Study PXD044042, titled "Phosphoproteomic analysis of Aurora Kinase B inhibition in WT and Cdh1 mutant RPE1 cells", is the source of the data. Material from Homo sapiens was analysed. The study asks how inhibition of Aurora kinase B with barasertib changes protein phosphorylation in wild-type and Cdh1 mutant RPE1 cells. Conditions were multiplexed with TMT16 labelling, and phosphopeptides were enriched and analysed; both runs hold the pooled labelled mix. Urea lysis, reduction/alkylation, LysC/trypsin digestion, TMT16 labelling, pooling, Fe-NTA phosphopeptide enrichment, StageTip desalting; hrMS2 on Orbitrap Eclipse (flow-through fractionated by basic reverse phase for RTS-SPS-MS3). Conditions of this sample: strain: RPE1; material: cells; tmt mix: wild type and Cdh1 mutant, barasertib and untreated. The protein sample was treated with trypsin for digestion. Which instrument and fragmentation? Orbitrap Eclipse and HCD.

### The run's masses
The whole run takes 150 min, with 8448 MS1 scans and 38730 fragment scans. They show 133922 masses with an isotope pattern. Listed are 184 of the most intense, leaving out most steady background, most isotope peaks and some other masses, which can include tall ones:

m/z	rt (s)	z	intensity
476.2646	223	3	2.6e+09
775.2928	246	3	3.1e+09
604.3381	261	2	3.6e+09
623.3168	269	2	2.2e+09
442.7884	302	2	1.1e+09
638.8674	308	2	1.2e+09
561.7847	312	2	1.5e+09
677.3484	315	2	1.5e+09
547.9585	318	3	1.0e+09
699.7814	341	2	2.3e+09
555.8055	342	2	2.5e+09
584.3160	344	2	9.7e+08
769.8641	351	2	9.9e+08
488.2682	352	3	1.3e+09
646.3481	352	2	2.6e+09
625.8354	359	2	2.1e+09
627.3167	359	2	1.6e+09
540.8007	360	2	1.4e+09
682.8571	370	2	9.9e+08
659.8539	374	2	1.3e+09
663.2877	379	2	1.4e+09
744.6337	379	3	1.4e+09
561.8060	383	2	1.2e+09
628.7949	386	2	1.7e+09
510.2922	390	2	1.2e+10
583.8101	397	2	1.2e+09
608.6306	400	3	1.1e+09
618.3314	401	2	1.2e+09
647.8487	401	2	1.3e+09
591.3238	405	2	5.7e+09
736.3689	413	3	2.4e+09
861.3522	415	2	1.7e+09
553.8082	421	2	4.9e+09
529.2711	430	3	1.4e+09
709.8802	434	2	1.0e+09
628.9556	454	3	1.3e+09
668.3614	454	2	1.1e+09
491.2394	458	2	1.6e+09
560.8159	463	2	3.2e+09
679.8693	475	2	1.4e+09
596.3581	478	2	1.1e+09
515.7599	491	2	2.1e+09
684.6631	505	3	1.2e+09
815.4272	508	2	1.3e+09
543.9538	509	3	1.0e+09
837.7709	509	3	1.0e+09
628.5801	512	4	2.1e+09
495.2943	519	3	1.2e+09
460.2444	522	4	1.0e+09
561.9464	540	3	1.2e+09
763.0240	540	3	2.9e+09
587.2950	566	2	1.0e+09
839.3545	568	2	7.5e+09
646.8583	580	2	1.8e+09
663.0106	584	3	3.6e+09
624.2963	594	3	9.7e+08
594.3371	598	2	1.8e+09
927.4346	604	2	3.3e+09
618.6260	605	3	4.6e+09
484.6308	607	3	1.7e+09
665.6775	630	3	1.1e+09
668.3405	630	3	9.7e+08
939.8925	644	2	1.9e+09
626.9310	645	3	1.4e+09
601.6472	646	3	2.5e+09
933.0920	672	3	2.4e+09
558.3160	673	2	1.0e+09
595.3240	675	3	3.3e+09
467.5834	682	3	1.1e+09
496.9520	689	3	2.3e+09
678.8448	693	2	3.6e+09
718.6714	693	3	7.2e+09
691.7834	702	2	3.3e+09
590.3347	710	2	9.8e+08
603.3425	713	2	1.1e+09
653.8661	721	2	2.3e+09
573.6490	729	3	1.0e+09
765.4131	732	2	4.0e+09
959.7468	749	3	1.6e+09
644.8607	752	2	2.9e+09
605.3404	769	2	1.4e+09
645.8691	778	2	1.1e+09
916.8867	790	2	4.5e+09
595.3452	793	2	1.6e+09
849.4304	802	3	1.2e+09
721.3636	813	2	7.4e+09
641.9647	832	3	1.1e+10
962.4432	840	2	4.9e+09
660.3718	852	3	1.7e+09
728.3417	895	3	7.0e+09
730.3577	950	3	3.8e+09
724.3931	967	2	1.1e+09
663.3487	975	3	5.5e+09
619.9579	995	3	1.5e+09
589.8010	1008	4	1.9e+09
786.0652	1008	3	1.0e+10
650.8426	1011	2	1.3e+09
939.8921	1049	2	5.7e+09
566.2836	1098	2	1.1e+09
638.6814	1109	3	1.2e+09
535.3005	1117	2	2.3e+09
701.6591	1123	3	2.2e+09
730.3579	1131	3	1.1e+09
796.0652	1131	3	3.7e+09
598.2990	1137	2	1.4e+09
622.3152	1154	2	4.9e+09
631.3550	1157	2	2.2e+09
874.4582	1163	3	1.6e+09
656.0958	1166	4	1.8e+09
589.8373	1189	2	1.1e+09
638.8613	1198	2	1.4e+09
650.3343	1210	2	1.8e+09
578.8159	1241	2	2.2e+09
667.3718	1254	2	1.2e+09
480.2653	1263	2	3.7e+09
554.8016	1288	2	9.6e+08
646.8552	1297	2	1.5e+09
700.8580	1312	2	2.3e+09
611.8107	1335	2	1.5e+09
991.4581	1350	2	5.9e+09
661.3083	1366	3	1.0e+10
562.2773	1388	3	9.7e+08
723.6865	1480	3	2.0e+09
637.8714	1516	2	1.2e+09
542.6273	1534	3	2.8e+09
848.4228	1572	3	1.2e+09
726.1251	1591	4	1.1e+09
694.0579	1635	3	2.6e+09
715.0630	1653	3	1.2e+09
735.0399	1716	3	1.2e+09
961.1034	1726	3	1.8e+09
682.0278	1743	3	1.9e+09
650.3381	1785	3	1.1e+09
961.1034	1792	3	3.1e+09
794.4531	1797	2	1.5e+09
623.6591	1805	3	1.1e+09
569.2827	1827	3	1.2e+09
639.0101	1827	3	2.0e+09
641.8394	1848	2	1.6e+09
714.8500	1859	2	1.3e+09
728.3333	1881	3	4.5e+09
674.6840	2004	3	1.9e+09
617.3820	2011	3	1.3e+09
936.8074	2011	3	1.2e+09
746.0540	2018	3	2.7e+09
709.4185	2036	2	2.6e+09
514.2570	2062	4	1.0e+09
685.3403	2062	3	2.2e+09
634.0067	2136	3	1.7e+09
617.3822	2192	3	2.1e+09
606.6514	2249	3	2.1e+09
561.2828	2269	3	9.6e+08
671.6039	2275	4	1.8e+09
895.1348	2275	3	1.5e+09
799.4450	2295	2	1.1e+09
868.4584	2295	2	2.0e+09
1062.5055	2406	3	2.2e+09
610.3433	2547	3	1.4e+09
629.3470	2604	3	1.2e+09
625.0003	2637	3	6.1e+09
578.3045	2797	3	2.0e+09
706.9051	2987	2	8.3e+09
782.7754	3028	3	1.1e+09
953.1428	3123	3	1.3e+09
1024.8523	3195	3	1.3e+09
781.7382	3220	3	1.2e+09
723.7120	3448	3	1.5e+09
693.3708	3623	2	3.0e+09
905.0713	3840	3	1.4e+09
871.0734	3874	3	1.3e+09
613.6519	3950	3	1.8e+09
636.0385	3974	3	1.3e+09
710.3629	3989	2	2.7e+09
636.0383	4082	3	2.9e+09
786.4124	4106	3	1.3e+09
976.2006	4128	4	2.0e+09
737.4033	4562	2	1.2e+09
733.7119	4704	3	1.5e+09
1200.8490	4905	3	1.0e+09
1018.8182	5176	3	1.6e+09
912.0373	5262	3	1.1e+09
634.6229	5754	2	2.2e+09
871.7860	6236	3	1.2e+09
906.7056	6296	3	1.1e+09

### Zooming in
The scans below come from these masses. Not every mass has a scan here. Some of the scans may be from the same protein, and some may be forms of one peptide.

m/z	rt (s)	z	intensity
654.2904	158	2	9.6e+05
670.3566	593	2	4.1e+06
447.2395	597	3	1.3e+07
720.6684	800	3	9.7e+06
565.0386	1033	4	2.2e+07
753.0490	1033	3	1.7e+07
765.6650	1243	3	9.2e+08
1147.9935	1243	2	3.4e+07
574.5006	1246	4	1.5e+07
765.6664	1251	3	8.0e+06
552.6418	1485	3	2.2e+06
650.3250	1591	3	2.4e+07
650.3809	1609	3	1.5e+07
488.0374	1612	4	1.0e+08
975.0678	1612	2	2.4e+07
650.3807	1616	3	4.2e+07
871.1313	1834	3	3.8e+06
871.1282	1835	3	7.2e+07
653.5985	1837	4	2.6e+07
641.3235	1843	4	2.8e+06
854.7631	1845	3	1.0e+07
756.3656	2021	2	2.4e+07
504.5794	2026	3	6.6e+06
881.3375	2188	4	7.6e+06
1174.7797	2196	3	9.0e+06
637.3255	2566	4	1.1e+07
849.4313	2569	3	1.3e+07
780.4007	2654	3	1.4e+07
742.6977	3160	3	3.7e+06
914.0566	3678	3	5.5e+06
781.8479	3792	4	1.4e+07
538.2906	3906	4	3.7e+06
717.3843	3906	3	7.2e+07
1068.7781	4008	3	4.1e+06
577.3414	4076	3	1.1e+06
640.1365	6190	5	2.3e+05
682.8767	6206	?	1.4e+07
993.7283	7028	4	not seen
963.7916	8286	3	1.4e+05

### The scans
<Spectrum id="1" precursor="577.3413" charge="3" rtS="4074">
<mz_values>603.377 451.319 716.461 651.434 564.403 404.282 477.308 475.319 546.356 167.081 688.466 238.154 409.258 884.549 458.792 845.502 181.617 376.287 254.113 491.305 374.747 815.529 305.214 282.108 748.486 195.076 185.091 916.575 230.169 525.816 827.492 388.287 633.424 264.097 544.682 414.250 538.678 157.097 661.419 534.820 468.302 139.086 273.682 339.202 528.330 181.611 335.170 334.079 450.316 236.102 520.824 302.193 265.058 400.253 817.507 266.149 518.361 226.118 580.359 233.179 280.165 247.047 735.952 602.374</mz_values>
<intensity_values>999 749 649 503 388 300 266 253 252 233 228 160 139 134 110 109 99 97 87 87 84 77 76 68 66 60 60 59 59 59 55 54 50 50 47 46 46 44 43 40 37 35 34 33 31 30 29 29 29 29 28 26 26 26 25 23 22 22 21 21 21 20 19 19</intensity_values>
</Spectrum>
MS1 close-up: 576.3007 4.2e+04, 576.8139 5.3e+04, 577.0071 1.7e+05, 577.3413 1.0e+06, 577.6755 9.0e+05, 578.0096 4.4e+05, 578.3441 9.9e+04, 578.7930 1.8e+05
Best match: [TMTpro]-VAAGLVS[Phospho]PSLK[TMTpro] - 0.99
Source protein: Serine/arginine-rich splicing factor 11 (SRSF11, Q05519)
Assignments:
y1	451.319
y2	564.403
y3	651.434
y4	748.486
y4^2	374.747
b1	404.282
b2	475.319
b3	546.356
b4	603.377
b5	716.461
b6	815.529
y3-18	633.424
y5-98	817.507
y5-98^2	409.258
y6-98	916.575
y6-98^2	458.792
b7-98	884.549
a1	376.287
a3	518.361
a5	688.466
parent-98^3	544.682
int PS-28	157.097
int PS-18	167.081
int PS	185.091
int S[Phospho]P-18	247.047
int S[Phospho]P	265.058
tag ion	305.214

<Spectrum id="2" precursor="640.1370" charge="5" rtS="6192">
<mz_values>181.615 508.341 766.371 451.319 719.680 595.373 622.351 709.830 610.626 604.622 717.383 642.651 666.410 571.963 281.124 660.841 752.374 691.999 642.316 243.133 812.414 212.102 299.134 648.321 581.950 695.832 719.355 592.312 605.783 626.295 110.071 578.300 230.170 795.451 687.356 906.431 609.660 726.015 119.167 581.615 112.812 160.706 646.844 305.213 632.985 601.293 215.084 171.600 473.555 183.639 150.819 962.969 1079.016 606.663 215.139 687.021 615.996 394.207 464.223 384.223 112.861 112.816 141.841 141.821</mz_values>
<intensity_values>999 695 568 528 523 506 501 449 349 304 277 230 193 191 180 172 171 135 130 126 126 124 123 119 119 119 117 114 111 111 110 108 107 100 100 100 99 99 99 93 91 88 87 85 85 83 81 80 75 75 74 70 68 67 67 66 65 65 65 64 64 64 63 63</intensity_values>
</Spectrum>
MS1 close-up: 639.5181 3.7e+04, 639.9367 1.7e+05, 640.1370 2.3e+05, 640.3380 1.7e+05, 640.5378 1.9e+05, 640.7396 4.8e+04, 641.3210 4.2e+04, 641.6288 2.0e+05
Best match: [TMTpro]-SFT[Phospho]PHQQAHIPNSIMTILEASGK[TMTpro] as its M+1 isotope - 0.85 or [TMTpro]-S[Phospho]FTPHQQAHIPNSIMTILEASGK[TMTpro] as its M+1 isotope - 0.15
Source protein: Symplekin (SYMPK, Q92797)
Assignments (best match):
y1	451.319
y2	508.341
y3	595.373
y4	666.410
y5	795.451
b7^2	605.783
b9^2	709.830
b9^3	473.555
b10^2	766.371
b12^3	581.615
b13^3	610.626
b14^3	648.321
b15^3	691.999
b3-98	622.351
b8-98^2	592.312
b9-98^2	660.841
b10-98^2	717.383
b13-18^2	906.431
b14-18^2	962.969
b16-18^2	1079.016
int PN	212.102
int TI	215.139
int LE	243.133
int PNS-18	281.124
int PNS	299.134
immonium H	110.071
tag ion	305.213
b12^3 M+1	581.950

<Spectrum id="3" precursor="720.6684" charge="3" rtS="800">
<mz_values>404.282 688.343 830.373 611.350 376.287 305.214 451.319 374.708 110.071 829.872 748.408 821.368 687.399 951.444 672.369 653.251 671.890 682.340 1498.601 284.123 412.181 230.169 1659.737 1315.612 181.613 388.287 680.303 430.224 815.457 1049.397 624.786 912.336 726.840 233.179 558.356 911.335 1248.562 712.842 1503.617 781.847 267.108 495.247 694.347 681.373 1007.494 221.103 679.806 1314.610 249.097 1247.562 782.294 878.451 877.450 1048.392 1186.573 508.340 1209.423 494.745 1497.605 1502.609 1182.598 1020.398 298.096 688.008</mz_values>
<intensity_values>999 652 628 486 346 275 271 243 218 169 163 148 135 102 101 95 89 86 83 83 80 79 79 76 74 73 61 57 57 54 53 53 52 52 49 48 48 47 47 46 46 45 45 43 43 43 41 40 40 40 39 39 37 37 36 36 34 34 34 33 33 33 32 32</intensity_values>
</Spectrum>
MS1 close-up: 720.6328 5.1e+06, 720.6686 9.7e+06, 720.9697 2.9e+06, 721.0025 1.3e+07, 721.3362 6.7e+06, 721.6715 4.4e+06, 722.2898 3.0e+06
Best match: [TMTpro]-VPGEQGS[Phospho]DEEHC[Carbamidomethyl]K[TMTpro] - 0.99
Source protein: Protein timeless homolog (TIMELESS, Q9UNS1)
Assignments:
y1	451.319
y2	611.350
y3	748.408
y3^2	374.708
y4	877.450
b1	404.282
b3	558.356
b4	687.399
b5	815.457
y4-18^2	430.224
y5-18^2	494.745
y8-98	1247.562
y12-98^2	829.872
b10-98	1314.610
a1	376.287
parent-98^3	688.008
int EH-18	249.097
int EH	267.108
int PGE	284.123
int HC[Carbamidomethyl]	298.096
int PGEQ	412.181
immonium H	110.071
tag ion	305.214
y4 M+1	878.451
y8-98 M+1	1248.562

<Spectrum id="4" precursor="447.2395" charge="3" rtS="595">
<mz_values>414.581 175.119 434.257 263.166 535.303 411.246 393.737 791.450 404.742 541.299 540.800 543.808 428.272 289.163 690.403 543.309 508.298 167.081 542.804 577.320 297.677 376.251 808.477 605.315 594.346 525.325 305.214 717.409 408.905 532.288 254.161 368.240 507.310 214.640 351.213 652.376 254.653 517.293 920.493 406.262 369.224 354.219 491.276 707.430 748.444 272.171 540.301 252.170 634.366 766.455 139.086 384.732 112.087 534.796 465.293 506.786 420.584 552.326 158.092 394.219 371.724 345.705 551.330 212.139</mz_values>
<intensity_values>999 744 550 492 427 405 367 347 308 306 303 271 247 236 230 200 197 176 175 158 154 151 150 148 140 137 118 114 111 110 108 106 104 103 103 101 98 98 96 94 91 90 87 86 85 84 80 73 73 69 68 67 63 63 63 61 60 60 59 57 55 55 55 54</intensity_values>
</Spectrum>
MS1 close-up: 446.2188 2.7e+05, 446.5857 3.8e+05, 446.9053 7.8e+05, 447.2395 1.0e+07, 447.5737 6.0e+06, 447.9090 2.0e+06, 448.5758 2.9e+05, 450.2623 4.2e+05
Best match: [TMTpro]-ETLS[Phospho]PPRR - 0.99
Source protein: TCF3 fusion partner (TFPT, P0C1Z6)
Assignments:
y1	175.119
y3	428.272
y3^2	214.640
y4	525.325
y4^2	263.166
b1	434.257
b2	535.303
y1-17	158.092
y3-17	411.246
y4-17	508.298
y4-17^2	254.653
y5-98	594.346
y5-98^2	297.677
y6-98	707.430
y6-98^2	354.219
y7-98	808.477
y7-98^2	404.742
b2-18	517.293
b4-98	717.409
a1	406.262
a2	507.310
parent-98^3	414.581
int PR	254.161
int PPR	351.213
immonium R-17	112.087
tag ion	305.214

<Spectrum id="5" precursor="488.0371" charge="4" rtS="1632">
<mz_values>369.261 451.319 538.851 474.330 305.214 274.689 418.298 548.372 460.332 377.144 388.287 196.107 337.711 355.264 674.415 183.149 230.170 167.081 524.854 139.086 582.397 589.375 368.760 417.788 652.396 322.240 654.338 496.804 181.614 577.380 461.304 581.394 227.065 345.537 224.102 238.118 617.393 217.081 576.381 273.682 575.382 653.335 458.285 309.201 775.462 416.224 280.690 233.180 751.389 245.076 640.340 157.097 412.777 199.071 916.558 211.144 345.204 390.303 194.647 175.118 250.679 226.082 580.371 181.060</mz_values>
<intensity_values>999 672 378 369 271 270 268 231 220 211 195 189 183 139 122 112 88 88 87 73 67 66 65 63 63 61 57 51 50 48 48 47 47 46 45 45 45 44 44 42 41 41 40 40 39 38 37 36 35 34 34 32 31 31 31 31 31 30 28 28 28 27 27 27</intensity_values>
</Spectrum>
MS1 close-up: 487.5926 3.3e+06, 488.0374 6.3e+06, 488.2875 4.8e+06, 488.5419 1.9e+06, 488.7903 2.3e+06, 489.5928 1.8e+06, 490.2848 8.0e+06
Best match: [TMTpro]-K[TMTpro]PIETGS[Phospho]PK[TMTpro] - 0.99
Source protein: Serine/arginine-rich splicing factor 11 (SRSF11, Q05519)
Assignments:
y1	451.319
y2	548.372
y2^2	274.689
b1^2	369.261
b2^2	417.788
b3^2	474.330
b4^2	538.851
b5^2	589.375
y3-98	617.393
y3-98^2	309.201
y4-98	674.415
y4-98^2	337.711
y5-98	775.462
b5-18^2	580.371
b7-98^2	652.396
int PI-28	183.149
int PI	211.144
tag ion	305.214

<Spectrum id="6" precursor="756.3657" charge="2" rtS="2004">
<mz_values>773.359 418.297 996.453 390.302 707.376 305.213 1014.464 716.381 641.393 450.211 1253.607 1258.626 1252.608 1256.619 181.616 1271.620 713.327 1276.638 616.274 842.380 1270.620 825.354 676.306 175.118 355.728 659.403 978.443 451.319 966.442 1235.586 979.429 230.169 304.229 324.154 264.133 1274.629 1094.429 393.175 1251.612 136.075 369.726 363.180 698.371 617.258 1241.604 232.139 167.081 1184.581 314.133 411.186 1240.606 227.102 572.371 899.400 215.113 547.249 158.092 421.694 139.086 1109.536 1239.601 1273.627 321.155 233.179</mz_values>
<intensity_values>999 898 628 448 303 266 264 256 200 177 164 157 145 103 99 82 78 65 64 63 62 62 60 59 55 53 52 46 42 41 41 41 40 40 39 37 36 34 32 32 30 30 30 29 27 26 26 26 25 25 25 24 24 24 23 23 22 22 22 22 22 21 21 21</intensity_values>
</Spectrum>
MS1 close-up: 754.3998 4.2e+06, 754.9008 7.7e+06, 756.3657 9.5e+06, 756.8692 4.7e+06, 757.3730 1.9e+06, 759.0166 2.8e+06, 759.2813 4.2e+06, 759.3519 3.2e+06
Best match: [TMTpro]-IPGS[Phospho]PPESMGR - 0.99
Source protein: Rab GDP dissociation inhibitor beta (GDI2, P50395)
Assignments:
y1	175.118
y2	232.139
y3	363.180
y4	450.211
y6	676.306
y7	773.359
y10	1094.429
b1	418.297
b3	572.371
y1-17	158.092
y2-17	215.113
y8-98	842.380
y8-98^2	421.694
y9-98	899.400
y10-98	996.453
b4-98	641.393
a1	390.302
parent-98^2	707.376
int PE	227.102
int PES	314.133
int PPE	324.154
int PPES	411.186
tag ion	305.213

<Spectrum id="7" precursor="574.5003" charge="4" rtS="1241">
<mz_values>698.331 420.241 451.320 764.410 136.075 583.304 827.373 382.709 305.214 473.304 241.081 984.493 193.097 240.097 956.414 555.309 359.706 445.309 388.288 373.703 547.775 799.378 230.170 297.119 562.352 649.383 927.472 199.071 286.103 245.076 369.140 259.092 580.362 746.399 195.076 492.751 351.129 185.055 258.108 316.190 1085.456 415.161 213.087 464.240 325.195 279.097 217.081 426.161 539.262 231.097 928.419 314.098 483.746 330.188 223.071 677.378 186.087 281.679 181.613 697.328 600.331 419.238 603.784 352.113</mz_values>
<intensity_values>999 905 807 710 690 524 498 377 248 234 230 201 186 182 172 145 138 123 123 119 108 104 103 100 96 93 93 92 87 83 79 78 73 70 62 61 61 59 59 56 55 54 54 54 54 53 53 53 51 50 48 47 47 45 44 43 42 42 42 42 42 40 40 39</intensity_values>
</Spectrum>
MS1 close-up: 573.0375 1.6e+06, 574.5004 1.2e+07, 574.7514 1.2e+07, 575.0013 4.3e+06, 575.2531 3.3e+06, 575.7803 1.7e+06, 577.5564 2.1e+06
Best match: [TMTpro]-DYDEEEQGYDS[Phospho]EK[TMTpro] - 0.99
Source protein: Serine/arginine-rich splicing factor 11 (SRSF11, Q05519)
Assignments:
y1	451.320
y2	580.362
b1	420.241
b2	583.304
b3	698.331
b4	827.373
b5	956.414
b6	1085.456
y2-18	562.352
y2-18^2	281.679
y3-98	649.383
y3-98^2	325.195
y4-98	764.410
y4-98^2	382.709
y5-98	927.472
y5-98^2	464.240
y6-98	984.493
y6-98^2	492.751
a2	555.309
a4	799.378
a5	928.419
int QG	186.087
int DE-28	217.081
int EE-28	231.097
int EQ-18	240.097
int EE-18	241.081
int DE	245.076
int EQ	258.108
int EE	259.092
int YD	279.097
immonium Y	136.075
tag ion	305.214

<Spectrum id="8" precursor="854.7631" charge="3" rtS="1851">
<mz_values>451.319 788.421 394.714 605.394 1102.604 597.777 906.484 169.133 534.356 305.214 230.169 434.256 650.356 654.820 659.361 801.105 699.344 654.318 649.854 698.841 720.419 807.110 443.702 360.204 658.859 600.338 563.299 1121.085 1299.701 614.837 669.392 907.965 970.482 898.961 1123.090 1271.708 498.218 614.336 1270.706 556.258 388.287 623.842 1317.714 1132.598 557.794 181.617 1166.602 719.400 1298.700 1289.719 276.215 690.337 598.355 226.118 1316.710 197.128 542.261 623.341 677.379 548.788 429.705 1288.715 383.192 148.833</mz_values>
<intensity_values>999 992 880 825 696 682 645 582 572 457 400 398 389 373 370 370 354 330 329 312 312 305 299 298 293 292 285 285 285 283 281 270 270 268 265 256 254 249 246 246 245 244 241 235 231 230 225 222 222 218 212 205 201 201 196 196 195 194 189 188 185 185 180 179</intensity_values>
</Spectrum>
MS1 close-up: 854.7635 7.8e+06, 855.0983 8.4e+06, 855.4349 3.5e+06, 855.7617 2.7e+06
Best match: [TMTpro]-EERS[Phospho]PQTLAPVGEDAM[Oxidation]K[TMTpro] - 0.99
Source protein: Symplekin (SYMPK, Q92797)
Assignments:
y1	451.319
y2	598.355
y3	669.392
y6	970.482
y8	1166.602
b1	434.256
b2	563.299
b3	719.400
b3^2	360.204
b4^2	443.702
b6^2	556.258
b9^2	698.841
y2-64	534.356
y3-64	605.394
y4-64	720.419
y6-64	906.484
y8-64	1102.604
b4-98	788.421
b4-98^2	394.714
b7-98^2	557.794
b7-18^2	597.777
b8-98^2	614.336
b8-18^2	654.318
b9-98	1298.700
b9-98^2	649.854
int PVGE	383.192
int PVGED	498.218
tag ion	305.214
b8-98^2 M+1	614.837
b9-98^2 M+1	650.356
b8-18^2 M+1	654.820
b9^2 M+1	699.344
b9-98 M+1	1299.701

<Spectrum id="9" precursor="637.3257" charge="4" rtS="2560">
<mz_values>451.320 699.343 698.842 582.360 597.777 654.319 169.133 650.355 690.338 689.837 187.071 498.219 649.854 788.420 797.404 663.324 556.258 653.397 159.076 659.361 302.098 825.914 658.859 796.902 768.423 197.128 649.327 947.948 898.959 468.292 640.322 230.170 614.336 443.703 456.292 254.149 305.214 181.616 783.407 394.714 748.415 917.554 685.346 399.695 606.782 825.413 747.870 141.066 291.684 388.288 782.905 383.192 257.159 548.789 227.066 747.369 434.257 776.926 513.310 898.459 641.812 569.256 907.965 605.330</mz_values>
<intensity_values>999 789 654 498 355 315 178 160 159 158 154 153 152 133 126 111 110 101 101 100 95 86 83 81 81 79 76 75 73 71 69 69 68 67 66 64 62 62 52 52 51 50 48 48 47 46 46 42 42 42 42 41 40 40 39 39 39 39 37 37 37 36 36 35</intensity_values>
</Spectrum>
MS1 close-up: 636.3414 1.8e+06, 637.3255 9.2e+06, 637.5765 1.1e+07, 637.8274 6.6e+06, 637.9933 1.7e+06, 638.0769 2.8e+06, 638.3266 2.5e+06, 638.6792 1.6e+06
Relative to scan 8, the neutral mass is about 15.99 Da lighter. The peaks in common include that scan's b1, b4^2, b6^2, b9^2 and y1. Moved by the same mass: scan 8's y2 to 582.360, y3 to 653.397.
Best match: [TMTpro]-EERS[Phospho]PQTLAPVGEDAMK[TMTpro] - 0.99
Source protein: Symplekin (SYMPK, Q92797)
Assignments:
y1	451.320
y2	582.360
y2^2	291.684
y3	653.397
y4	768.423
b1	434.257
b4^2	443.703
b6^2	556.258
b7^2	606.782
b8^2	663.324
b9^2	698.842
b10^2	747.369
b11^2	796.902
b12^2	825.413
y10-18^2	658.859
y10-17^2	659.361
b4-98	788.420
b4-98^2	394.714
b7-18^2	597.777
b8-98^2	614.336
b8-18^2	654.319
b9-98^2	649.854
b9-18^2	689.837
b14-98^2	898.459
int GE-28	159.076
int PV-28	169.133
int GE	187.071
int PV	197.128
int PVG	254.149
int GED	302.098
int PVGE	383.192
int PVGED	498.219
int PVGEDA	569.256
tag ion	305.214
b9-98^2 M+1	650.355
b9-18^2 M+1	690.338
b9^2 M+1	699.343
b10^2 M+1	747.870
b11^2 M+1	797.404
b12^2 M+1	825.914
b14-98^2 M+1	898.959

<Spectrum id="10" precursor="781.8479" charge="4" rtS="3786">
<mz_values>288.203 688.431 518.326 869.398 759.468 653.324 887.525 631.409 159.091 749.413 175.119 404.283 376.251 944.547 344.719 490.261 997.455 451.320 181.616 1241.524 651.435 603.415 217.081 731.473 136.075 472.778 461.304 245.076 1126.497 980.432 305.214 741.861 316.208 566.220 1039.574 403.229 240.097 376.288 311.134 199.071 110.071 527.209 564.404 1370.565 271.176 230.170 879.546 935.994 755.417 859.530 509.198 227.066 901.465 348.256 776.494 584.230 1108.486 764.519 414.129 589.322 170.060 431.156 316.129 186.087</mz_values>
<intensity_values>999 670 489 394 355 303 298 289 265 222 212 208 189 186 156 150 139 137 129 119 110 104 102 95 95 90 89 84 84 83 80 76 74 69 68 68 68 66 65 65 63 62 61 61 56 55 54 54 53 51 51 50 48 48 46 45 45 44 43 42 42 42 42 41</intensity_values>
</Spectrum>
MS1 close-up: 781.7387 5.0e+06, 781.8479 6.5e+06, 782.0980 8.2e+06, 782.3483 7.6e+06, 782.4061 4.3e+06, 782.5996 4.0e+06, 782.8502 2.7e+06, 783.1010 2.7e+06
Best match: [TMTpro]-VGGLGAQGPS[Phospho]GSSEWEDEQSEYSDIR - 0.35 or [TMTpro]-VGGLGAQGPSGS[Phospho]SEWEDEQSEYSDIR - 0.30 or [TMTpro]-VGGLGAQGPSGSS[Phospho]EWEDEQSEYSDIR - 0.30
Source protein: Stanniocalcin-2 (STC2, O76061)
Assignments (best match):
y1	175.119
y2	288.203
y3	403.229
y4	490.261
y5	653.324
y7	869.398
y8	997.455
y9	1126.497
y10	1241.524
y11	1370.565
b1	404.283
b2	461.304
b3	518.326
b4	631.409
b5	688.431
b6	759.468
b7	887.525
b8	944.547
y2-17	271.176
y8-17	980.432
y9-18	1108.486
a1	376.288
a4	603.415
a6	731.473
a7	859.530
int QG	186.087
int SE-18	199.071
int SE	217.081
int ED-18	227.066
int ED	245.076
int EW	316.129
int WED	431.156
immonium Y	136.075
immonium W	159.091
tag ion	305.214

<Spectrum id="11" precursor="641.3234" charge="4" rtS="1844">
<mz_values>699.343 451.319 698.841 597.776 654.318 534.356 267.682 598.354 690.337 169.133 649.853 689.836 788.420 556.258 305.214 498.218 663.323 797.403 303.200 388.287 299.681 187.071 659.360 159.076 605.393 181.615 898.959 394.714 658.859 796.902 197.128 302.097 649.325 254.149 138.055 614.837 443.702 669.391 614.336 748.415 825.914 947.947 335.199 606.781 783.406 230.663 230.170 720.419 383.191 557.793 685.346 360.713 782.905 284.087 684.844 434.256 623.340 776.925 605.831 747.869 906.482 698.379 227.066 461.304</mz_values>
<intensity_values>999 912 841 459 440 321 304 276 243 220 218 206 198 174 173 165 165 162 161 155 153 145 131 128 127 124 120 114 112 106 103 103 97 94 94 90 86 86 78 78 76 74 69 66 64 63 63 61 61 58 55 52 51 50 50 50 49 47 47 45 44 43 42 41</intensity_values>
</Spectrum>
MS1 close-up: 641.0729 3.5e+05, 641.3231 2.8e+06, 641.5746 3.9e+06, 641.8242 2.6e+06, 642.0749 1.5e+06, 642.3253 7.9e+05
Same neutral mass as scan 8, in a different charge state and at about the same time. The peaks in common include that scan's b1, b4^2, b6^2, b9^2, y1, y2 and y3.
Best match: [TMTpro]-EERS[Phospho]PQTLAPVGEDAM[Oxidation]K[TMTpro] - 0.99
Source protein: Symplekin (SYMPK, Q92797)
Assignments:
y1	451.319
y2	598.354
y2^2	299.681
y3	669.391
y3^2	335.199
b1	434.256
b4^2	443.702
b6^2	556.258
b7^2	606.781
b8^2	663.323
b9^2	698.841
b11^2	796.902
y2-64	534.356
y2-64^2	267.682
y3-64	605.393
y3-64^2	303.200
y4-64	720.419
y6-64	906.482
b4-98	788.420
b4-98^2	394.714
b7-98^2	557.793
b7-18^2	597.776
b8-98^2	614.336
b8-18^2	654.318
b9-98^2	649.853
b9-18^2	689.836
b10-98^2	698.379
int GE-28	159.076
int PV-28	169.133
int GE	187.071
int PV	197.128
int PVG	254.149
int GED-18	284.087
int GED	302.097
int PVGE	383.191
int PVGED	498.218
tag ion	305.214
b8-98^2 M+1	614.837
b9-18^2 M+1	690.337
b9^2 M+1	699.343
b11^2 M+1	797.403

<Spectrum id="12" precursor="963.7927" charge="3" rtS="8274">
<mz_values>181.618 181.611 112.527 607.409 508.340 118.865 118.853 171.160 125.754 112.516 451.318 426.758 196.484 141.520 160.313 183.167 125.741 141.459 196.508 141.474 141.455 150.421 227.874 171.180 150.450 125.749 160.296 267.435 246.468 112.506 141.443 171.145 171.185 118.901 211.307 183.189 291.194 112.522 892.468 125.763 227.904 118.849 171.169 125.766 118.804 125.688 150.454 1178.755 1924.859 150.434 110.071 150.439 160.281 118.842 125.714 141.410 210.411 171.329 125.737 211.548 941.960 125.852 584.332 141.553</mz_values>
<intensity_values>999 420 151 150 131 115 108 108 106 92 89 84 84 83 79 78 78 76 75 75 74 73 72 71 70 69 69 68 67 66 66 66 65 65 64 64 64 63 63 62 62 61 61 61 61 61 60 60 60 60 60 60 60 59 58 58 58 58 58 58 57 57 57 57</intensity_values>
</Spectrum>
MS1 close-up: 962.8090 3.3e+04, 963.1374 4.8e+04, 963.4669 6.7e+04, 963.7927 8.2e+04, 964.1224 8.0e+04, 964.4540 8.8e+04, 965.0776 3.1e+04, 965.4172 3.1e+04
Best match: unidentified

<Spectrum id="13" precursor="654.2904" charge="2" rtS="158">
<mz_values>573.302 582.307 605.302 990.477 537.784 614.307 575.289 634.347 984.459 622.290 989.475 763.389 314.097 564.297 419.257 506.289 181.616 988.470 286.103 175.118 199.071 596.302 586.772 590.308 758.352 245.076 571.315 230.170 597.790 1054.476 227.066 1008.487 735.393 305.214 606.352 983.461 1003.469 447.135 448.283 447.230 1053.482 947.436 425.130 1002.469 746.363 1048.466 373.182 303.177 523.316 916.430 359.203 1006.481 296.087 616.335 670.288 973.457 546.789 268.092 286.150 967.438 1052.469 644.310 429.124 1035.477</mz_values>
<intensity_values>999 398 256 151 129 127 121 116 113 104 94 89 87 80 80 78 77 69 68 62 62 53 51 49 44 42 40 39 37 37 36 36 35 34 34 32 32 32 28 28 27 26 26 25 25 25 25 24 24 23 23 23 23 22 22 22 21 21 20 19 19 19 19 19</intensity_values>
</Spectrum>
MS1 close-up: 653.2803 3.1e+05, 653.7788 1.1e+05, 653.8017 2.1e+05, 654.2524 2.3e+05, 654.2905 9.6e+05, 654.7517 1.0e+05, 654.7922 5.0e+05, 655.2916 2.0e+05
Best match: [TMTpro]-M[Oxidation]NS[Phospho]GAGSGAR - 0.90
Source protein: Probable E3 ubiquitin-protein ligase HERC1 (HERC1, Q15751)
Assignments:
y1	175.118
y3	303.177
y5	447.230
y7	575.289
y3-17	286.150
y4-17	373.182
y8-98	644.310
y9-98	758.352
b9-98	1035.477
parent-98^2	605.302
parent-64^2	622.290
tag ion	305.214

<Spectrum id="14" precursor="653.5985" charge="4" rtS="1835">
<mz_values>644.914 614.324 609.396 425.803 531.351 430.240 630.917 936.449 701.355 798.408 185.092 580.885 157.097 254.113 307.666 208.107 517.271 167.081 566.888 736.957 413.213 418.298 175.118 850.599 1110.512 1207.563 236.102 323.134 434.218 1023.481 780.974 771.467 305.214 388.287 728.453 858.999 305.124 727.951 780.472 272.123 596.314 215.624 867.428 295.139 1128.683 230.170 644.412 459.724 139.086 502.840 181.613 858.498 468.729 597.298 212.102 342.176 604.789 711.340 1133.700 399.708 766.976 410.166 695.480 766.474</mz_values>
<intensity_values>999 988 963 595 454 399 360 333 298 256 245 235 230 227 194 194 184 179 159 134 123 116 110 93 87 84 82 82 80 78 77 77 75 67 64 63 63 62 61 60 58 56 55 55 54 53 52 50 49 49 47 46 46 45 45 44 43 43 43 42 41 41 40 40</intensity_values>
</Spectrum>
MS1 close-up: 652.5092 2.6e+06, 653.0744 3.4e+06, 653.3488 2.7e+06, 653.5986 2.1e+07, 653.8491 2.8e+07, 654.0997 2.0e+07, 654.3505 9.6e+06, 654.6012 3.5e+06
Best match: [TMTpro]-LK[TMTpro]PGGVGAPSSSS[Phospho]PSPSPSAR - 0.95
Source protein: Symplekin (SYMPK, Q92797)
Assignments:
y1	175.118
y4	430.240
y4^2	215.624
y5	517.271
y6	614.324
y6^2	307.666
y7	701.355
y8	798.408
y8^2	399.708
b1	418.298
b2	850.599
b2^2	425.803
b4^2	502.840
b5^2	531.351
b6^2	580.885
b7^2	609.396
b8^2	644.914
b10^2	736.957
b11^2	780.472
y4-17	413.213
y6-18	596.314
y6-17	597.298
y7-18^2	342.176
y9-98	867.428
y9-98^2	434.218
b10-18^2	727.951
b11-18^2	771.467
b13-98^2	858.498
int GV	157.097
int PS-18	167.081
int PS	185.092
int PGG	212.102
int PSS-18	254.113
int PSS	272.123
tag ion	305.214
b10-18^2 M+1	728.453
b11^2 M+1	780.974
b13-98^2 M+1	858.999

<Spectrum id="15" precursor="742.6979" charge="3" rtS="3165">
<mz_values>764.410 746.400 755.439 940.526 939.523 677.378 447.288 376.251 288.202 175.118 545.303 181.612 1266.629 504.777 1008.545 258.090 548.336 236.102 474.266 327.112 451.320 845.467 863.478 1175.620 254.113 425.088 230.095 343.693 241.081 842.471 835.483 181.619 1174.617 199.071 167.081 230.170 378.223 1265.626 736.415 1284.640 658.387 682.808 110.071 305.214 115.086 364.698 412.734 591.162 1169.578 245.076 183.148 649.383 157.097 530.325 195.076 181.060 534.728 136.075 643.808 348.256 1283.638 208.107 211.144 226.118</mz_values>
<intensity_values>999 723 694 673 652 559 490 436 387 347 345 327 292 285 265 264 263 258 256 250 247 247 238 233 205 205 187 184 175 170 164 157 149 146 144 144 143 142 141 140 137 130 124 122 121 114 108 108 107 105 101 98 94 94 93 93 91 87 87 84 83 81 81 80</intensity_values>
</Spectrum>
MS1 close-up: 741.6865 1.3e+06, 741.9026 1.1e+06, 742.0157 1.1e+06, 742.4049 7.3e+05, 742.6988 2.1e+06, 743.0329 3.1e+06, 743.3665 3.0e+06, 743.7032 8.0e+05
Best match: [TMTpro]-AATESVPC[Carbamidomethyl]S[Phospho]PSPLAGEIR - 0.99
Source protein: Uncharacterized protein C19orf47 (C19orf47, Q8N9M1)
Assignments:
y1	175.118
y2	288.202
y4	474.266
y5	545.303
y6	658.387
y7	755.439
y7^2	378.223
y8	842.471
y9	939.523
b1	376.251
b2	447.288
b3	548.336
b4	677.378
b5	764.410
b6	863.478
y8-18^2	412.734
y10-98	1008.545
y10-98^2	504.777
y12-98	1265.626
b3-18	530.325
b5-18	746.400
b6-18	845.467
a1	348.256
a4	649.383
a5	736.415
a6	835.483
int PL-28	183.148
int PL	211.144
int PC[Carbamidomethyl]-28	230.095
int PC[Carbamidomethyl]	258.090
int PC[Carbamidomethyl]S[Phospho]	425.088
tag ion	305.214
y9 M+1	940.526

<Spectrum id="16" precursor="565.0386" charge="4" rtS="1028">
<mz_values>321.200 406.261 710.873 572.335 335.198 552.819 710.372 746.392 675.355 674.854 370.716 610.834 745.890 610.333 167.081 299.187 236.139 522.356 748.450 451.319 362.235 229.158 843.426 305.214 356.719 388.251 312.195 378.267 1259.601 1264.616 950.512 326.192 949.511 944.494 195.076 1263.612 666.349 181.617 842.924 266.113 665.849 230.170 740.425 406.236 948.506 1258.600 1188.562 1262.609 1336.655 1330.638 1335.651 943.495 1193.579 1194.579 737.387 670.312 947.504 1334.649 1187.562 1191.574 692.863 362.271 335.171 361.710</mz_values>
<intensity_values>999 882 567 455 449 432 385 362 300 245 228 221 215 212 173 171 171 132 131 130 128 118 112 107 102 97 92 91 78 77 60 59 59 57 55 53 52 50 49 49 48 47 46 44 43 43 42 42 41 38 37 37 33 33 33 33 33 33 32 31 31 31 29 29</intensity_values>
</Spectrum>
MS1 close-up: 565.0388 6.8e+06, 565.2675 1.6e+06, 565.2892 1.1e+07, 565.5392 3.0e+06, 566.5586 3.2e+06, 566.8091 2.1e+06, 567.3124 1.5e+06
Best match: [TMTpro]-TPS[Phospho]PAAEDAREPEAK[TMTpro] - 0.98
Source protein: Symplekin (SYMPK, Q92797)
Assignments:
y1	451.319
y2	522.356
y4	748.450
y7^2	552.819
y8^2	610.333
y9^2	674.854
y10^2	710.372
y11^2	745.890
b1	406.261
b3	670.312
y9-18^2	665.849
b3-98	572.335
b5-98	740.425
a1	378.267
tag ion	305.214
y8^2 M+1	610.834
y9-18^2 M+1	666.349
y9^2 M+1	675.355
y10^2 M+1	710.873
y11^2 M+1	746.392

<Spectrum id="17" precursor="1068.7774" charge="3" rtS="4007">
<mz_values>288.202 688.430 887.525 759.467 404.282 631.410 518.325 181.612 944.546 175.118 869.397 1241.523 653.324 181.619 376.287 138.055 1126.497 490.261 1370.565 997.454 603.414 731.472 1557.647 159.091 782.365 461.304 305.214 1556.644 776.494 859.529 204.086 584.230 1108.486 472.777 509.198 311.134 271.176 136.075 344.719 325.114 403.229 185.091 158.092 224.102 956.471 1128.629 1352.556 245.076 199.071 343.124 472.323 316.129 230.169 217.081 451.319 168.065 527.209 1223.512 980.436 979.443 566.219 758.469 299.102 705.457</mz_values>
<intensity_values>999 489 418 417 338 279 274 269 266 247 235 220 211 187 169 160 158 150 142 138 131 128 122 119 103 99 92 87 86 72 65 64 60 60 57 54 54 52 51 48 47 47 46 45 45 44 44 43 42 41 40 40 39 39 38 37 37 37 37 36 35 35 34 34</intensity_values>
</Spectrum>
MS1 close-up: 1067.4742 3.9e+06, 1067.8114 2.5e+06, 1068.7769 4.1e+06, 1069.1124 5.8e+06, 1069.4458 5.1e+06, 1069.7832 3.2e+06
Best match: [TMTpro]-VGGLGAQGPSGS[Phospho]S[Phospho]EWEDEQSEYSDIR - 0.75 or [TMTpro]-VGGLGAQGPS[Phospho]GSS[Phospho]EWEDEQSEYSDIR - 0.05 or [TMTpro]-VGGLGAQGPS[Phospho]GS[Phospho]SEWEDEQSEYSDIR - 0.05
Source protein: Stanniocalcin-2 (STC2, O76061)
Assignments (best match):
y1	175.118
y2	288.202
y3	403.229
y4	490.261
y5	653.324
y6	782.365
y7	869.397
y8	997.454
y9	1126.497
y10	1241.523
y11	1370.565
y12	1556.644
b1	404.282
b2	461.304
b3	518.325
b4	631.410
b5	688.430
b6	759.467
b7	887.525
b8	944.546
b10	1128.629
y1-17	158.092
y2-17	271.176
y8-18	979.443
y8-17	980.436
y9-18	1108.486
y10-18	1223.512
y11-18	1352.556
a1	376.287
a4	603.414
a6	731.472
a7	859.529
int PS	185.091
int SE-18	199.071
int SE	217.081
int ED	245.076
int EW	316.129
immonium Y	136.075
immonium W	159.091
tag ion	305.214
y12 M+1	1557.647

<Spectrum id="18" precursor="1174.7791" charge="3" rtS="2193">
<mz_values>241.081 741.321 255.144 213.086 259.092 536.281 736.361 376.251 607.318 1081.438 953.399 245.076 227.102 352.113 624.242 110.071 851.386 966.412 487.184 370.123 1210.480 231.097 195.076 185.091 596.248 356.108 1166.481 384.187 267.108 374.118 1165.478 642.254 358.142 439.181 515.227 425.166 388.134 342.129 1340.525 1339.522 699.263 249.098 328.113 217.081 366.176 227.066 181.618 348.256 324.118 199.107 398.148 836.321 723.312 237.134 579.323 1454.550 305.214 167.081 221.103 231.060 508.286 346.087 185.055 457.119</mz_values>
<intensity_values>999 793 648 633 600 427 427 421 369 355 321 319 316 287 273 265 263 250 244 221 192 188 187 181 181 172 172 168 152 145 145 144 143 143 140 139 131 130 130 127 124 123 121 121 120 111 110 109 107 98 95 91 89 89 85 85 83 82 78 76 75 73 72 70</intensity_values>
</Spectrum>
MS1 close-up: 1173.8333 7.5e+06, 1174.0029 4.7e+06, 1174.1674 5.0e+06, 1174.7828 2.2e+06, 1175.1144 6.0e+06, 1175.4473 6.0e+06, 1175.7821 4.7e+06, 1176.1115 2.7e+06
Best match: [TMTpro]-AC[Carbamidomethyl]AEDDDEEDEEEEEEEPDPDPEMEHV - 0.99
Source protein: Methyl-CpG-binding domain protein 3 (MBD3, O95983)
Assignments:
y2	255.144
y3	384.187
y4	515.227
y6	741.321
y8	953.399
y10	1165.478
b1	376.251
b2	536.281
b3	607.318
b4	736.361
b5	851.386
b6	966.412
b7	1081.438
b8	1210.480
b9	1339.522
b10	1454.550
y2-18	237.134
y3-18	366.176
y6-18	723.312
a1	348.256
a2	508.286
a3	579.323
int PD-28	185.091
int EP-28	199.107
int PD	213.086
int ED-28	217.081
int ED-18	227.066
int EP	227.102
int DD	231.060
int EE-28	231.097
int EE-18	241.081
int ED	245.076
int EH-18	249.098
int EE	259.092
int EH	267.108
int EPD-18	324.118
int DPD	328.113
int EPD	342.129
int DDD	346.087
int DEE-18	356.108
int PEM	358.142
int EEE-18	370.123
int DEE	374.118
int EEE	388.134
int MEH	398.148
int PDPD	425.166
int EPDP	439.181
int PEME	487.184
int PEMEH	624.242
int PDPEME	699.263
immonium H	110.071
tag ion	305.214
y10 M+1	1166.481
b9 M+1	1340.525

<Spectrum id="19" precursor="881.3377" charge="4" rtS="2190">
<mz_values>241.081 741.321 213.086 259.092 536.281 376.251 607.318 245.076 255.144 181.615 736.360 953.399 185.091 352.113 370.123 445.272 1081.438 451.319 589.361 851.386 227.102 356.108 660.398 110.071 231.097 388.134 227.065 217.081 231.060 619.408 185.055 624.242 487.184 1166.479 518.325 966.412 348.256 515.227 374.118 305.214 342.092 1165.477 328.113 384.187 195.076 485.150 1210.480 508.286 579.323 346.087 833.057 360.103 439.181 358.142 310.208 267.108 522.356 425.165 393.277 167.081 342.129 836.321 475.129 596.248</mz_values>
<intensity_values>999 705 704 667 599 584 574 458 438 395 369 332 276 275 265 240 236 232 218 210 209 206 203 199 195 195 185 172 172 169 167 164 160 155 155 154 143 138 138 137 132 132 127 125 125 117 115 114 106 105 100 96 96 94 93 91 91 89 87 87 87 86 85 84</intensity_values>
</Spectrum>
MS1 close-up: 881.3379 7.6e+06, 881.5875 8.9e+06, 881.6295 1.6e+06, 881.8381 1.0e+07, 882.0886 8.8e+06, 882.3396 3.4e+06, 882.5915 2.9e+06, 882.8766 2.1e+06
The same neutral mass as scan 18, in a different charge state and at about the same time. Recurring here: scan 18's b7, b8, y2, y3, y4, y6, y8 and y10.
Best match: [TMTpro]-AC[Carbamidomethyl]AEDDDEEDEEEEEEEPDPDPEMEHV - 0.99
Source protein: Methyl-CpG-binding domain protein 3 (MBD3, O95983)
Assignments:
y2	255.144
y3	384.187
y4	515.227
y6	741.321
y8	953.399
y10	1165.477
b1	376.251
b2	536.281
b3	607.318
b4	736.360
b5	851.386
b6	966.412
b7	1081.438
b8	1210.480
a1	348.256
a2	508.286
a3	579.323
int DPD	328.113
int EDD-18	342.092
int EPD	342.129
int DDD	346.087
int DEE-18	356.108
int PEM	358.142
int EDD	360.103
int EEE-18	370.123
int DEE	374.118
int EEE	388.134
int PDPD	425.165
int EPDP	439.181
int EDDD	475.129
int PEME	487.184
int PEMEH	624.242
immonium H	110.071
tag ion	305.214
y10 M+1	1166.479

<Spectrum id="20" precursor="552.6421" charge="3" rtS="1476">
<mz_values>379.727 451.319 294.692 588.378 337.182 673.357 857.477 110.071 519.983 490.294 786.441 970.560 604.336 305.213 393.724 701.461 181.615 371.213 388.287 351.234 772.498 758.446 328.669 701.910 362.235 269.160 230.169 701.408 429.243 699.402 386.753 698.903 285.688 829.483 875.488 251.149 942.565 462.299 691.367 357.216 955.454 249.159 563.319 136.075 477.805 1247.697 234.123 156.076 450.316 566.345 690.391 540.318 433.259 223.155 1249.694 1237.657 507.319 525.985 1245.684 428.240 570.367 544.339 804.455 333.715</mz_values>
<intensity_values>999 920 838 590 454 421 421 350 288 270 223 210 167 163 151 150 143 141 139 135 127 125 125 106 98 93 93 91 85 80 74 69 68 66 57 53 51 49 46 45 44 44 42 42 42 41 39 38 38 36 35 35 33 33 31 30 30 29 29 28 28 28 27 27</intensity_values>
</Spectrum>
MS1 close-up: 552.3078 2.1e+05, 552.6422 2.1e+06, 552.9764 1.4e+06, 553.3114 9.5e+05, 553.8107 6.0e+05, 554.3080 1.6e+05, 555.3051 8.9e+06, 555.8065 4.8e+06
Best match: [TMTpro]-GQNS[Phospho]LALHK[TMTpro] - 0.99
Source protein: Ras-related protein Ral-A (RALA, P11233)
Assignments:
y1	451.319
y2	588.378
y2^2	294.692
y3	701.461
y3^2	351.234
y4	772.498
y4^2	386.753
b1	362.235
b2	490.294
b3	604.336
b6	955.454
y2-18	570.367
y6-98^2	477.805
b4-98	673.357
b5-98	786.441
b6-98	857.477
b7-98	970.560
a2	462.299
parent-98^3	519.983
int LH-28	223.155
int LH	251.149
immonium H	110.071
tag ion	305.213

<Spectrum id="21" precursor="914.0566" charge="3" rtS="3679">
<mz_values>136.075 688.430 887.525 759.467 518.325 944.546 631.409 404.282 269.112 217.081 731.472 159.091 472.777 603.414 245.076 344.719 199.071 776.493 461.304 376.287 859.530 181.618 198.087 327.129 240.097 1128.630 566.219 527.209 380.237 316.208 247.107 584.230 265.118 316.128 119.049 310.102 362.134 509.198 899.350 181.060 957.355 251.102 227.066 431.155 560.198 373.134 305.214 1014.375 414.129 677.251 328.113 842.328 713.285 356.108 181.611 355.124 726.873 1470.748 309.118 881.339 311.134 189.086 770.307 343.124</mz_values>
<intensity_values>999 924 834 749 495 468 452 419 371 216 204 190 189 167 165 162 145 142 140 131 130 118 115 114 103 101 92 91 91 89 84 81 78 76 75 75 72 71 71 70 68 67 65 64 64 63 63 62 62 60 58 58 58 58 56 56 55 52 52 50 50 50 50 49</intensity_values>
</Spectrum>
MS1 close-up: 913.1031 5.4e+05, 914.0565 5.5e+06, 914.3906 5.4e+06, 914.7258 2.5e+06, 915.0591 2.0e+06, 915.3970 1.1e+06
Best match: [TMTpro]-VGGLGAQGPSGSSEWEDEQS[Phospho]EYS - 0.35 or [TMTpro]-VGGLGAQGPSGS[Phospho]SEWEDEQSEYS - 0.30 or [TMTpro]-VGGLGAQGPSGSS[Phospho]EWEDEQSEYS - 0.20 or something else - 0.15
Source protein: Stanniocalcin-2 (STC2, O76061)
Assignments (best match):
y2	269.112
b1	404.282
b2	461.304
b3	518.325
b4	631.409
b5	688.430
b6	759.467
b7	887.525
b8	944.546
b10	1128.630
y2-18	251.102
b14-18	1470.748
a1	376.287
a4	603.414
a6	731.472
a7	859.530
int SE-28	189.086
int SE-18	199.071
int SE	217.081
int ED-18	227.066
int ED	245.076
int EW	316.128
int DEQ-18	355.124
int DEQ	373.134
int WED	431.155
int EWED	560.198
immonium Y	136.075
immonium W	159.091
tag ion	305.214

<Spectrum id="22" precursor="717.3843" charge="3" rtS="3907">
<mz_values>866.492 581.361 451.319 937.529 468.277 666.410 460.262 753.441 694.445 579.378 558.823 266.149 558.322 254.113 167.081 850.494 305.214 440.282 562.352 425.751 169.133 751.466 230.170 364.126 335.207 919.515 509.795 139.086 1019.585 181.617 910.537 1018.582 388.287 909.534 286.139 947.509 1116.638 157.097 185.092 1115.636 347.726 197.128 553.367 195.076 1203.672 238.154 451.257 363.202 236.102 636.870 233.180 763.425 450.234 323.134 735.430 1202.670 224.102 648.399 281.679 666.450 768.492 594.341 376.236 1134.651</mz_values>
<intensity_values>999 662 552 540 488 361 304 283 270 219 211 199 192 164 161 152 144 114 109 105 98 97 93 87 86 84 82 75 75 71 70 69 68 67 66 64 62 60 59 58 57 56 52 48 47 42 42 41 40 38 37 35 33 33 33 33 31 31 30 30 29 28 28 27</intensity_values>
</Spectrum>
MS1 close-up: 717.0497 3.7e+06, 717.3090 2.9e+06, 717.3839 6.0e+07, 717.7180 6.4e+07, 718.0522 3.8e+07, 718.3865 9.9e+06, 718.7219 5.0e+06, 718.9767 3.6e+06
Best match: [TMTpro]-YLLGDAPVS[Phospho]PSSQK[TMTpro] - 0.99
Source protein: Telomeric repeat-binding factor 2-interacting protein 1 (TERF2IP, Q9NYB0)
Assignments:
y1	451.319
y2	579.378
y3	666.410
y4	753.441
y5	850.494
y5^2	425.751
b1	468.277
b2	581.361
b3	694.445
b4	751.466
b5	866.492
b6	937.529
y2-17	562.352
y2-17^2	281.679
y3-18	648.399
y4-18	735.430
y6-98^2	460.262
y7-98	1018.582
y7-98^2	509.795
y8-98^2	558.322
b6-18	919.515
b8-18	1115.636
b9-98	1202.670
a1	440.282
a2	553.367
a3	666.450
a6	909.534
int PS-28	157.097
int PS-18	167.081
int PV-28	169.133
int PS	185.092
int PV	197.128
int LGD	286.139
int PVS[Phospho]	364.126
tag ion	305.214
y8-98^2 M+1	558.823
a6 M+1	910.537
y7-98 M+1	1019.585
b8-18 M+1	1116.638
b9-98 M+1	1203.672

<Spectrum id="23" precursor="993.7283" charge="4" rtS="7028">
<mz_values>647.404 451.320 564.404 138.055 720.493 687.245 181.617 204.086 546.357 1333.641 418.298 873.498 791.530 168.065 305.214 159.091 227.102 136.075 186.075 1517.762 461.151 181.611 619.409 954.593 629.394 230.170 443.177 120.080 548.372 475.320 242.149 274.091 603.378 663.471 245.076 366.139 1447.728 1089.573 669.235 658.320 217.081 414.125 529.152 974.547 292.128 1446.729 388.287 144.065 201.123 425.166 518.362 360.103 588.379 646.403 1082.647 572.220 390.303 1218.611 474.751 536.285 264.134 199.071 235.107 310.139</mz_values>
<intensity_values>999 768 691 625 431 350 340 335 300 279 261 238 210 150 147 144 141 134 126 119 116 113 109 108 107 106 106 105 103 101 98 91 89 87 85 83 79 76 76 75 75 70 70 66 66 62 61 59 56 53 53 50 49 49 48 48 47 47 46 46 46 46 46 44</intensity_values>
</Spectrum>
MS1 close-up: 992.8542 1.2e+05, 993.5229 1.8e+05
Best match: [TMTpro]-LGATPETDEDLAWDS[Phospho]DNDSSSSVLQYAGVLK[TMTpro] - 0.20 or [TMTpro]-LGATPETDEDLAWDSDNDS[Phospho]SSSVLQYAGVLK[TMTpro] - 0.20 or [TMTpro]-LGATPETDEDLAWDSDNDSS[Phospho]SSVLQYAGVLK[TMTpro] - 0.20 or [TMTpro]-LGATPETDEDLAWDSDNDSSSS[Phospho]VLQYAGVLK[TMTpro] - 0.20 or something else - 0.20
Source protein: Uncharacterized protein C19orf47 (C19orf47, Q8N9M1), if the peptide is right
Assignments (best match):
y1	451.320
y2	564.404
y3	663.471
y4	720.493
y5	791.530
y6	954.593
y7	1082.647
b1	418.298
b2	475.320
b3	546.357
b4	647.404
b6	873.498
b7	974.547
b8	1089.573
b9	1218.611
b10	1333.641
b11	1446.729
b12	1517.762
b4-18	629.394
a1	390.303
a3	518.362
a4	619.409
int TD-18	199.071
int TD	217.081
int PE	227.102
int YA	235.107
int LQ	242.149
int DE	245.076
int QY-28	264.134
int QY	292.128
int DED	360.103
int PETD	443.177
int TDED	461.151
int PETDE	572.220
int PETDED	687.245
immonium Y	136.075
immonium W	159.091
tag ion	305.214
b11 M+1	1447.728

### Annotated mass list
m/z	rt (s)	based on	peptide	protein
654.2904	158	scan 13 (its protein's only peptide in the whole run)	[TMTpro]-M[Oxidation]NS[Phospho]GAGSGAR	HERC1 (rests on one peptide)
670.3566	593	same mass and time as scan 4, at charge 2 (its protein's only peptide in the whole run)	[TMTpro]-ETLS[Phospho]PPRR	TFPT (rests on one peptide)
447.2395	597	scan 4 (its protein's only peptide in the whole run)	[TMTpro]-ETLS[Phospho]PPRR	TFPT (rests on one peptide)
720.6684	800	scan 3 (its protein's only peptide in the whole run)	[TMTpro]-VPGEQGS[Phospho]DEEHC[Carbamidomethyl]K[TMTpro]	TIMELESS (rests on one peptide)
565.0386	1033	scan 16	[TMTpro]-TPS[Phospho]PAAEDAREPEAK[TMTpro]	SYMPK
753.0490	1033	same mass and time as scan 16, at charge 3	[TMTpro]-TPS[Phospho]PAAEDAREPEAK[TMTpro]	SYMPK
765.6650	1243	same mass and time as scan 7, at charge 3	[TMTpro]-DYDEEEQGYDS[Phospho]EK[TMTpro]	SRSF11
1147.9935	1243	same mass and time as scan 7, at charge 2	[TMTpro]-DYDEEEQGYDS[Phospho]EK[TMTpro]	SRSF11
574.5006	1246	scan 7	[TMTpro]-DYDEEEQGYDS[Phospho]EK[TMTpro]	SRSF11
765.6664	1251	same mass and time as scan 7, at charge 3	[TMTpro]-DYDEEEQGYDS[Phospho]EK[TMTpro]	SRSF11
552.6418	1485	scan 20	[TMTpro]-GQNS[Phospho]LALHK[TMTpro]	RALA
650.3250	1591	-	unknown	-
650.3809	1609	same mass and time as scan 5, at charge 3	[TMTpro]-K[TMTpro]PIETGS[Phospho]PK[TMTpro]	SRSF11
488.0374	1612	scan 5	[TMTpro]-K[TMTpro]PIETGS[Phospho]PK[TMTpro]	SRSF11
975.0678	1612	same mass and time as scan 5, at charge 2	[TMTpro]-K[TMTpro]PIETGS[Phospho]PK[TMTpro]	SRSF11
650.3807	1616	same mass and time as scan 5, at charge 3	[TMTpro]-K[TMTpro]PIETGS[Phospho]PK[TMTpro]	SRSF11
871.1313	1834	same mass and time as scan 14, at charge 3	[TMTpro]-LK[TMTpro]PGGVGAPSSSS[Phospho]PSPSPSAR	SYMPK
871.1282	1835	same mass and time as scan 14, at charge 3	[TMTpro]-LK[TMTpro]PGGVGAPSSSS[Phospho]PSPSPSAR	SYMPK
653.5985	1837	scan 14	[TMTpro]-LK[TMTpro]PGGVGAPSSSS[Phospho]PSPSPSAR	SYMPK
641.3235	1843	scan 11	[TMTpro]-EERS[Phospho]PQTLAPVGEDAM[Oxidation]K[TMTpro]	SYMPK
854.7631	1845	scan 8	[TMTpro]-EERS[Phospho]PQTLAPVGEDAM[Oxidation]K[TMTpro]	SYMPK
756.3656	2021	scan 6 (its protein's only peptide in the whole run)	[TMTpro]-IPGS[Phospho]PPESMGR	GDI2 (rests on one peptide)
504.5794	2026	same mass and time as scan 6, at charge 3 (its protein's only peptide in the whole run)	[TMTpro]-IPGS[Phospho]PPESMGR	GDI2 (rests on one peptide)
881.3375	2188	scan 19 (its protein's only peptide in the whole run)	[TMTpro]-AC[Carbamidomethyl]AEDDDEEDEEEEEEEPDPDPEMEHV	MBD3 (rests on one peptide)
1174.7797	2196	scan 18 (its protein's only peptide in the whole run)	[TMTpro]-AC[Carbamidomethyl]AEDDDEEDEEEEEEEPDPDPEMEHV	MBD3 (rests on one peptide)
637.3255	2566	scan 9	[TMTpro]-EERS[Phospho]PQTLAPVGEDAMK[TMTpro]	SYMPK
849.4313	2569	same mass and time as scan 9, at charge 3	[TMTpro]-EERS[Phospho]PQTLAPVGEDAMK[TMTpro]	SYMPK
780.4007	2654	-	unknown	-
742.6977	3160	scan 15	[TMTpro]-AATESVPC[Carbamidomethyl]S[Phospho]PSPLAGEIR	C19orf47
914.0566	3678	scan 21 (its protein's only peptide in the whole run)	[TMTpro]-VGGLGAQGPSGSSEWEDEQS[Phospho]EYS (site uncertain)	STC2 (rests on one peptide)
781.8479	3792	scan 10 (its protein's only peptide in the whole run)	[TMTpro]-VGGLGAQGPS[Phospho]GSSEWEDEQSEYSDIR (site uncertain)	STC2 (rests on one peptide)
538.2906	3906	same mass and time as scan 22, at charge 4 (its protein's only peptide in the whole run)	[TMTpro]-YLLGDAPVS[Phospho]PSSQK[TMTpro]	TERF2IP (rests on one peptide)
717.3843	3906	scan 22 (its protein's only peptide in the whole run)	[TMTpro]-YLLGDAPVS[Phospho]PSSQK[TMTpro]	TERF2IP (rests on one peptide)
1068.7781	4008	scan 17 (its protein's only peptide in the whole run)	[TMTpro]-VGGLGAQGPSGS[Phospho]S[Phospho]EWEDEQSEYSDIR (site uncertain)	STC2 (rests on one peptide)
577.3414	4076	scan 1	[TMTpro]-VAAGLVS[Phospho]PSLK[TMTpro]	SRSF11
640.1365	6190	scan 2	[TMTpro]-SFT[Phospho]PHQQAHIPNSIMTILEASGK[TMTpro] as its M+1 isotope (site uncertain)	SYMPK
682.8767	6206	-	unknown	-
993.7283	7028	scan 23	[TMTpro]-LGATPETDEDLAWDS[Phospho]DNDSSSSVLQYAGVLK[TMTpro] (only a guess)	C19orf47, if the peptide is right
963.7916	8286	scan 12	unknown	-

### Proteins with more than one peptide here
- Scans 1, 5 and 7: 3 peptides of Serine/arginine-rich splicing factor 11 (SRSF11, Q05519). These scans cover residues 201-211, 424-436 and 443-451 of its 484 residues.
- Scans 2, 8, 9, 11, 14 and 16: 4 peptides of Symplekin (SYMPK, Q92797). These scans cover residues 1081-1103, 1159-1179 and 1240-1271 of its 1274 residues.
- Scans 10, 17 and 21: 2 peptides of Stanniocalcin-2 (STC2, O76061). These scans cover residues 276-301 of its 302 residues.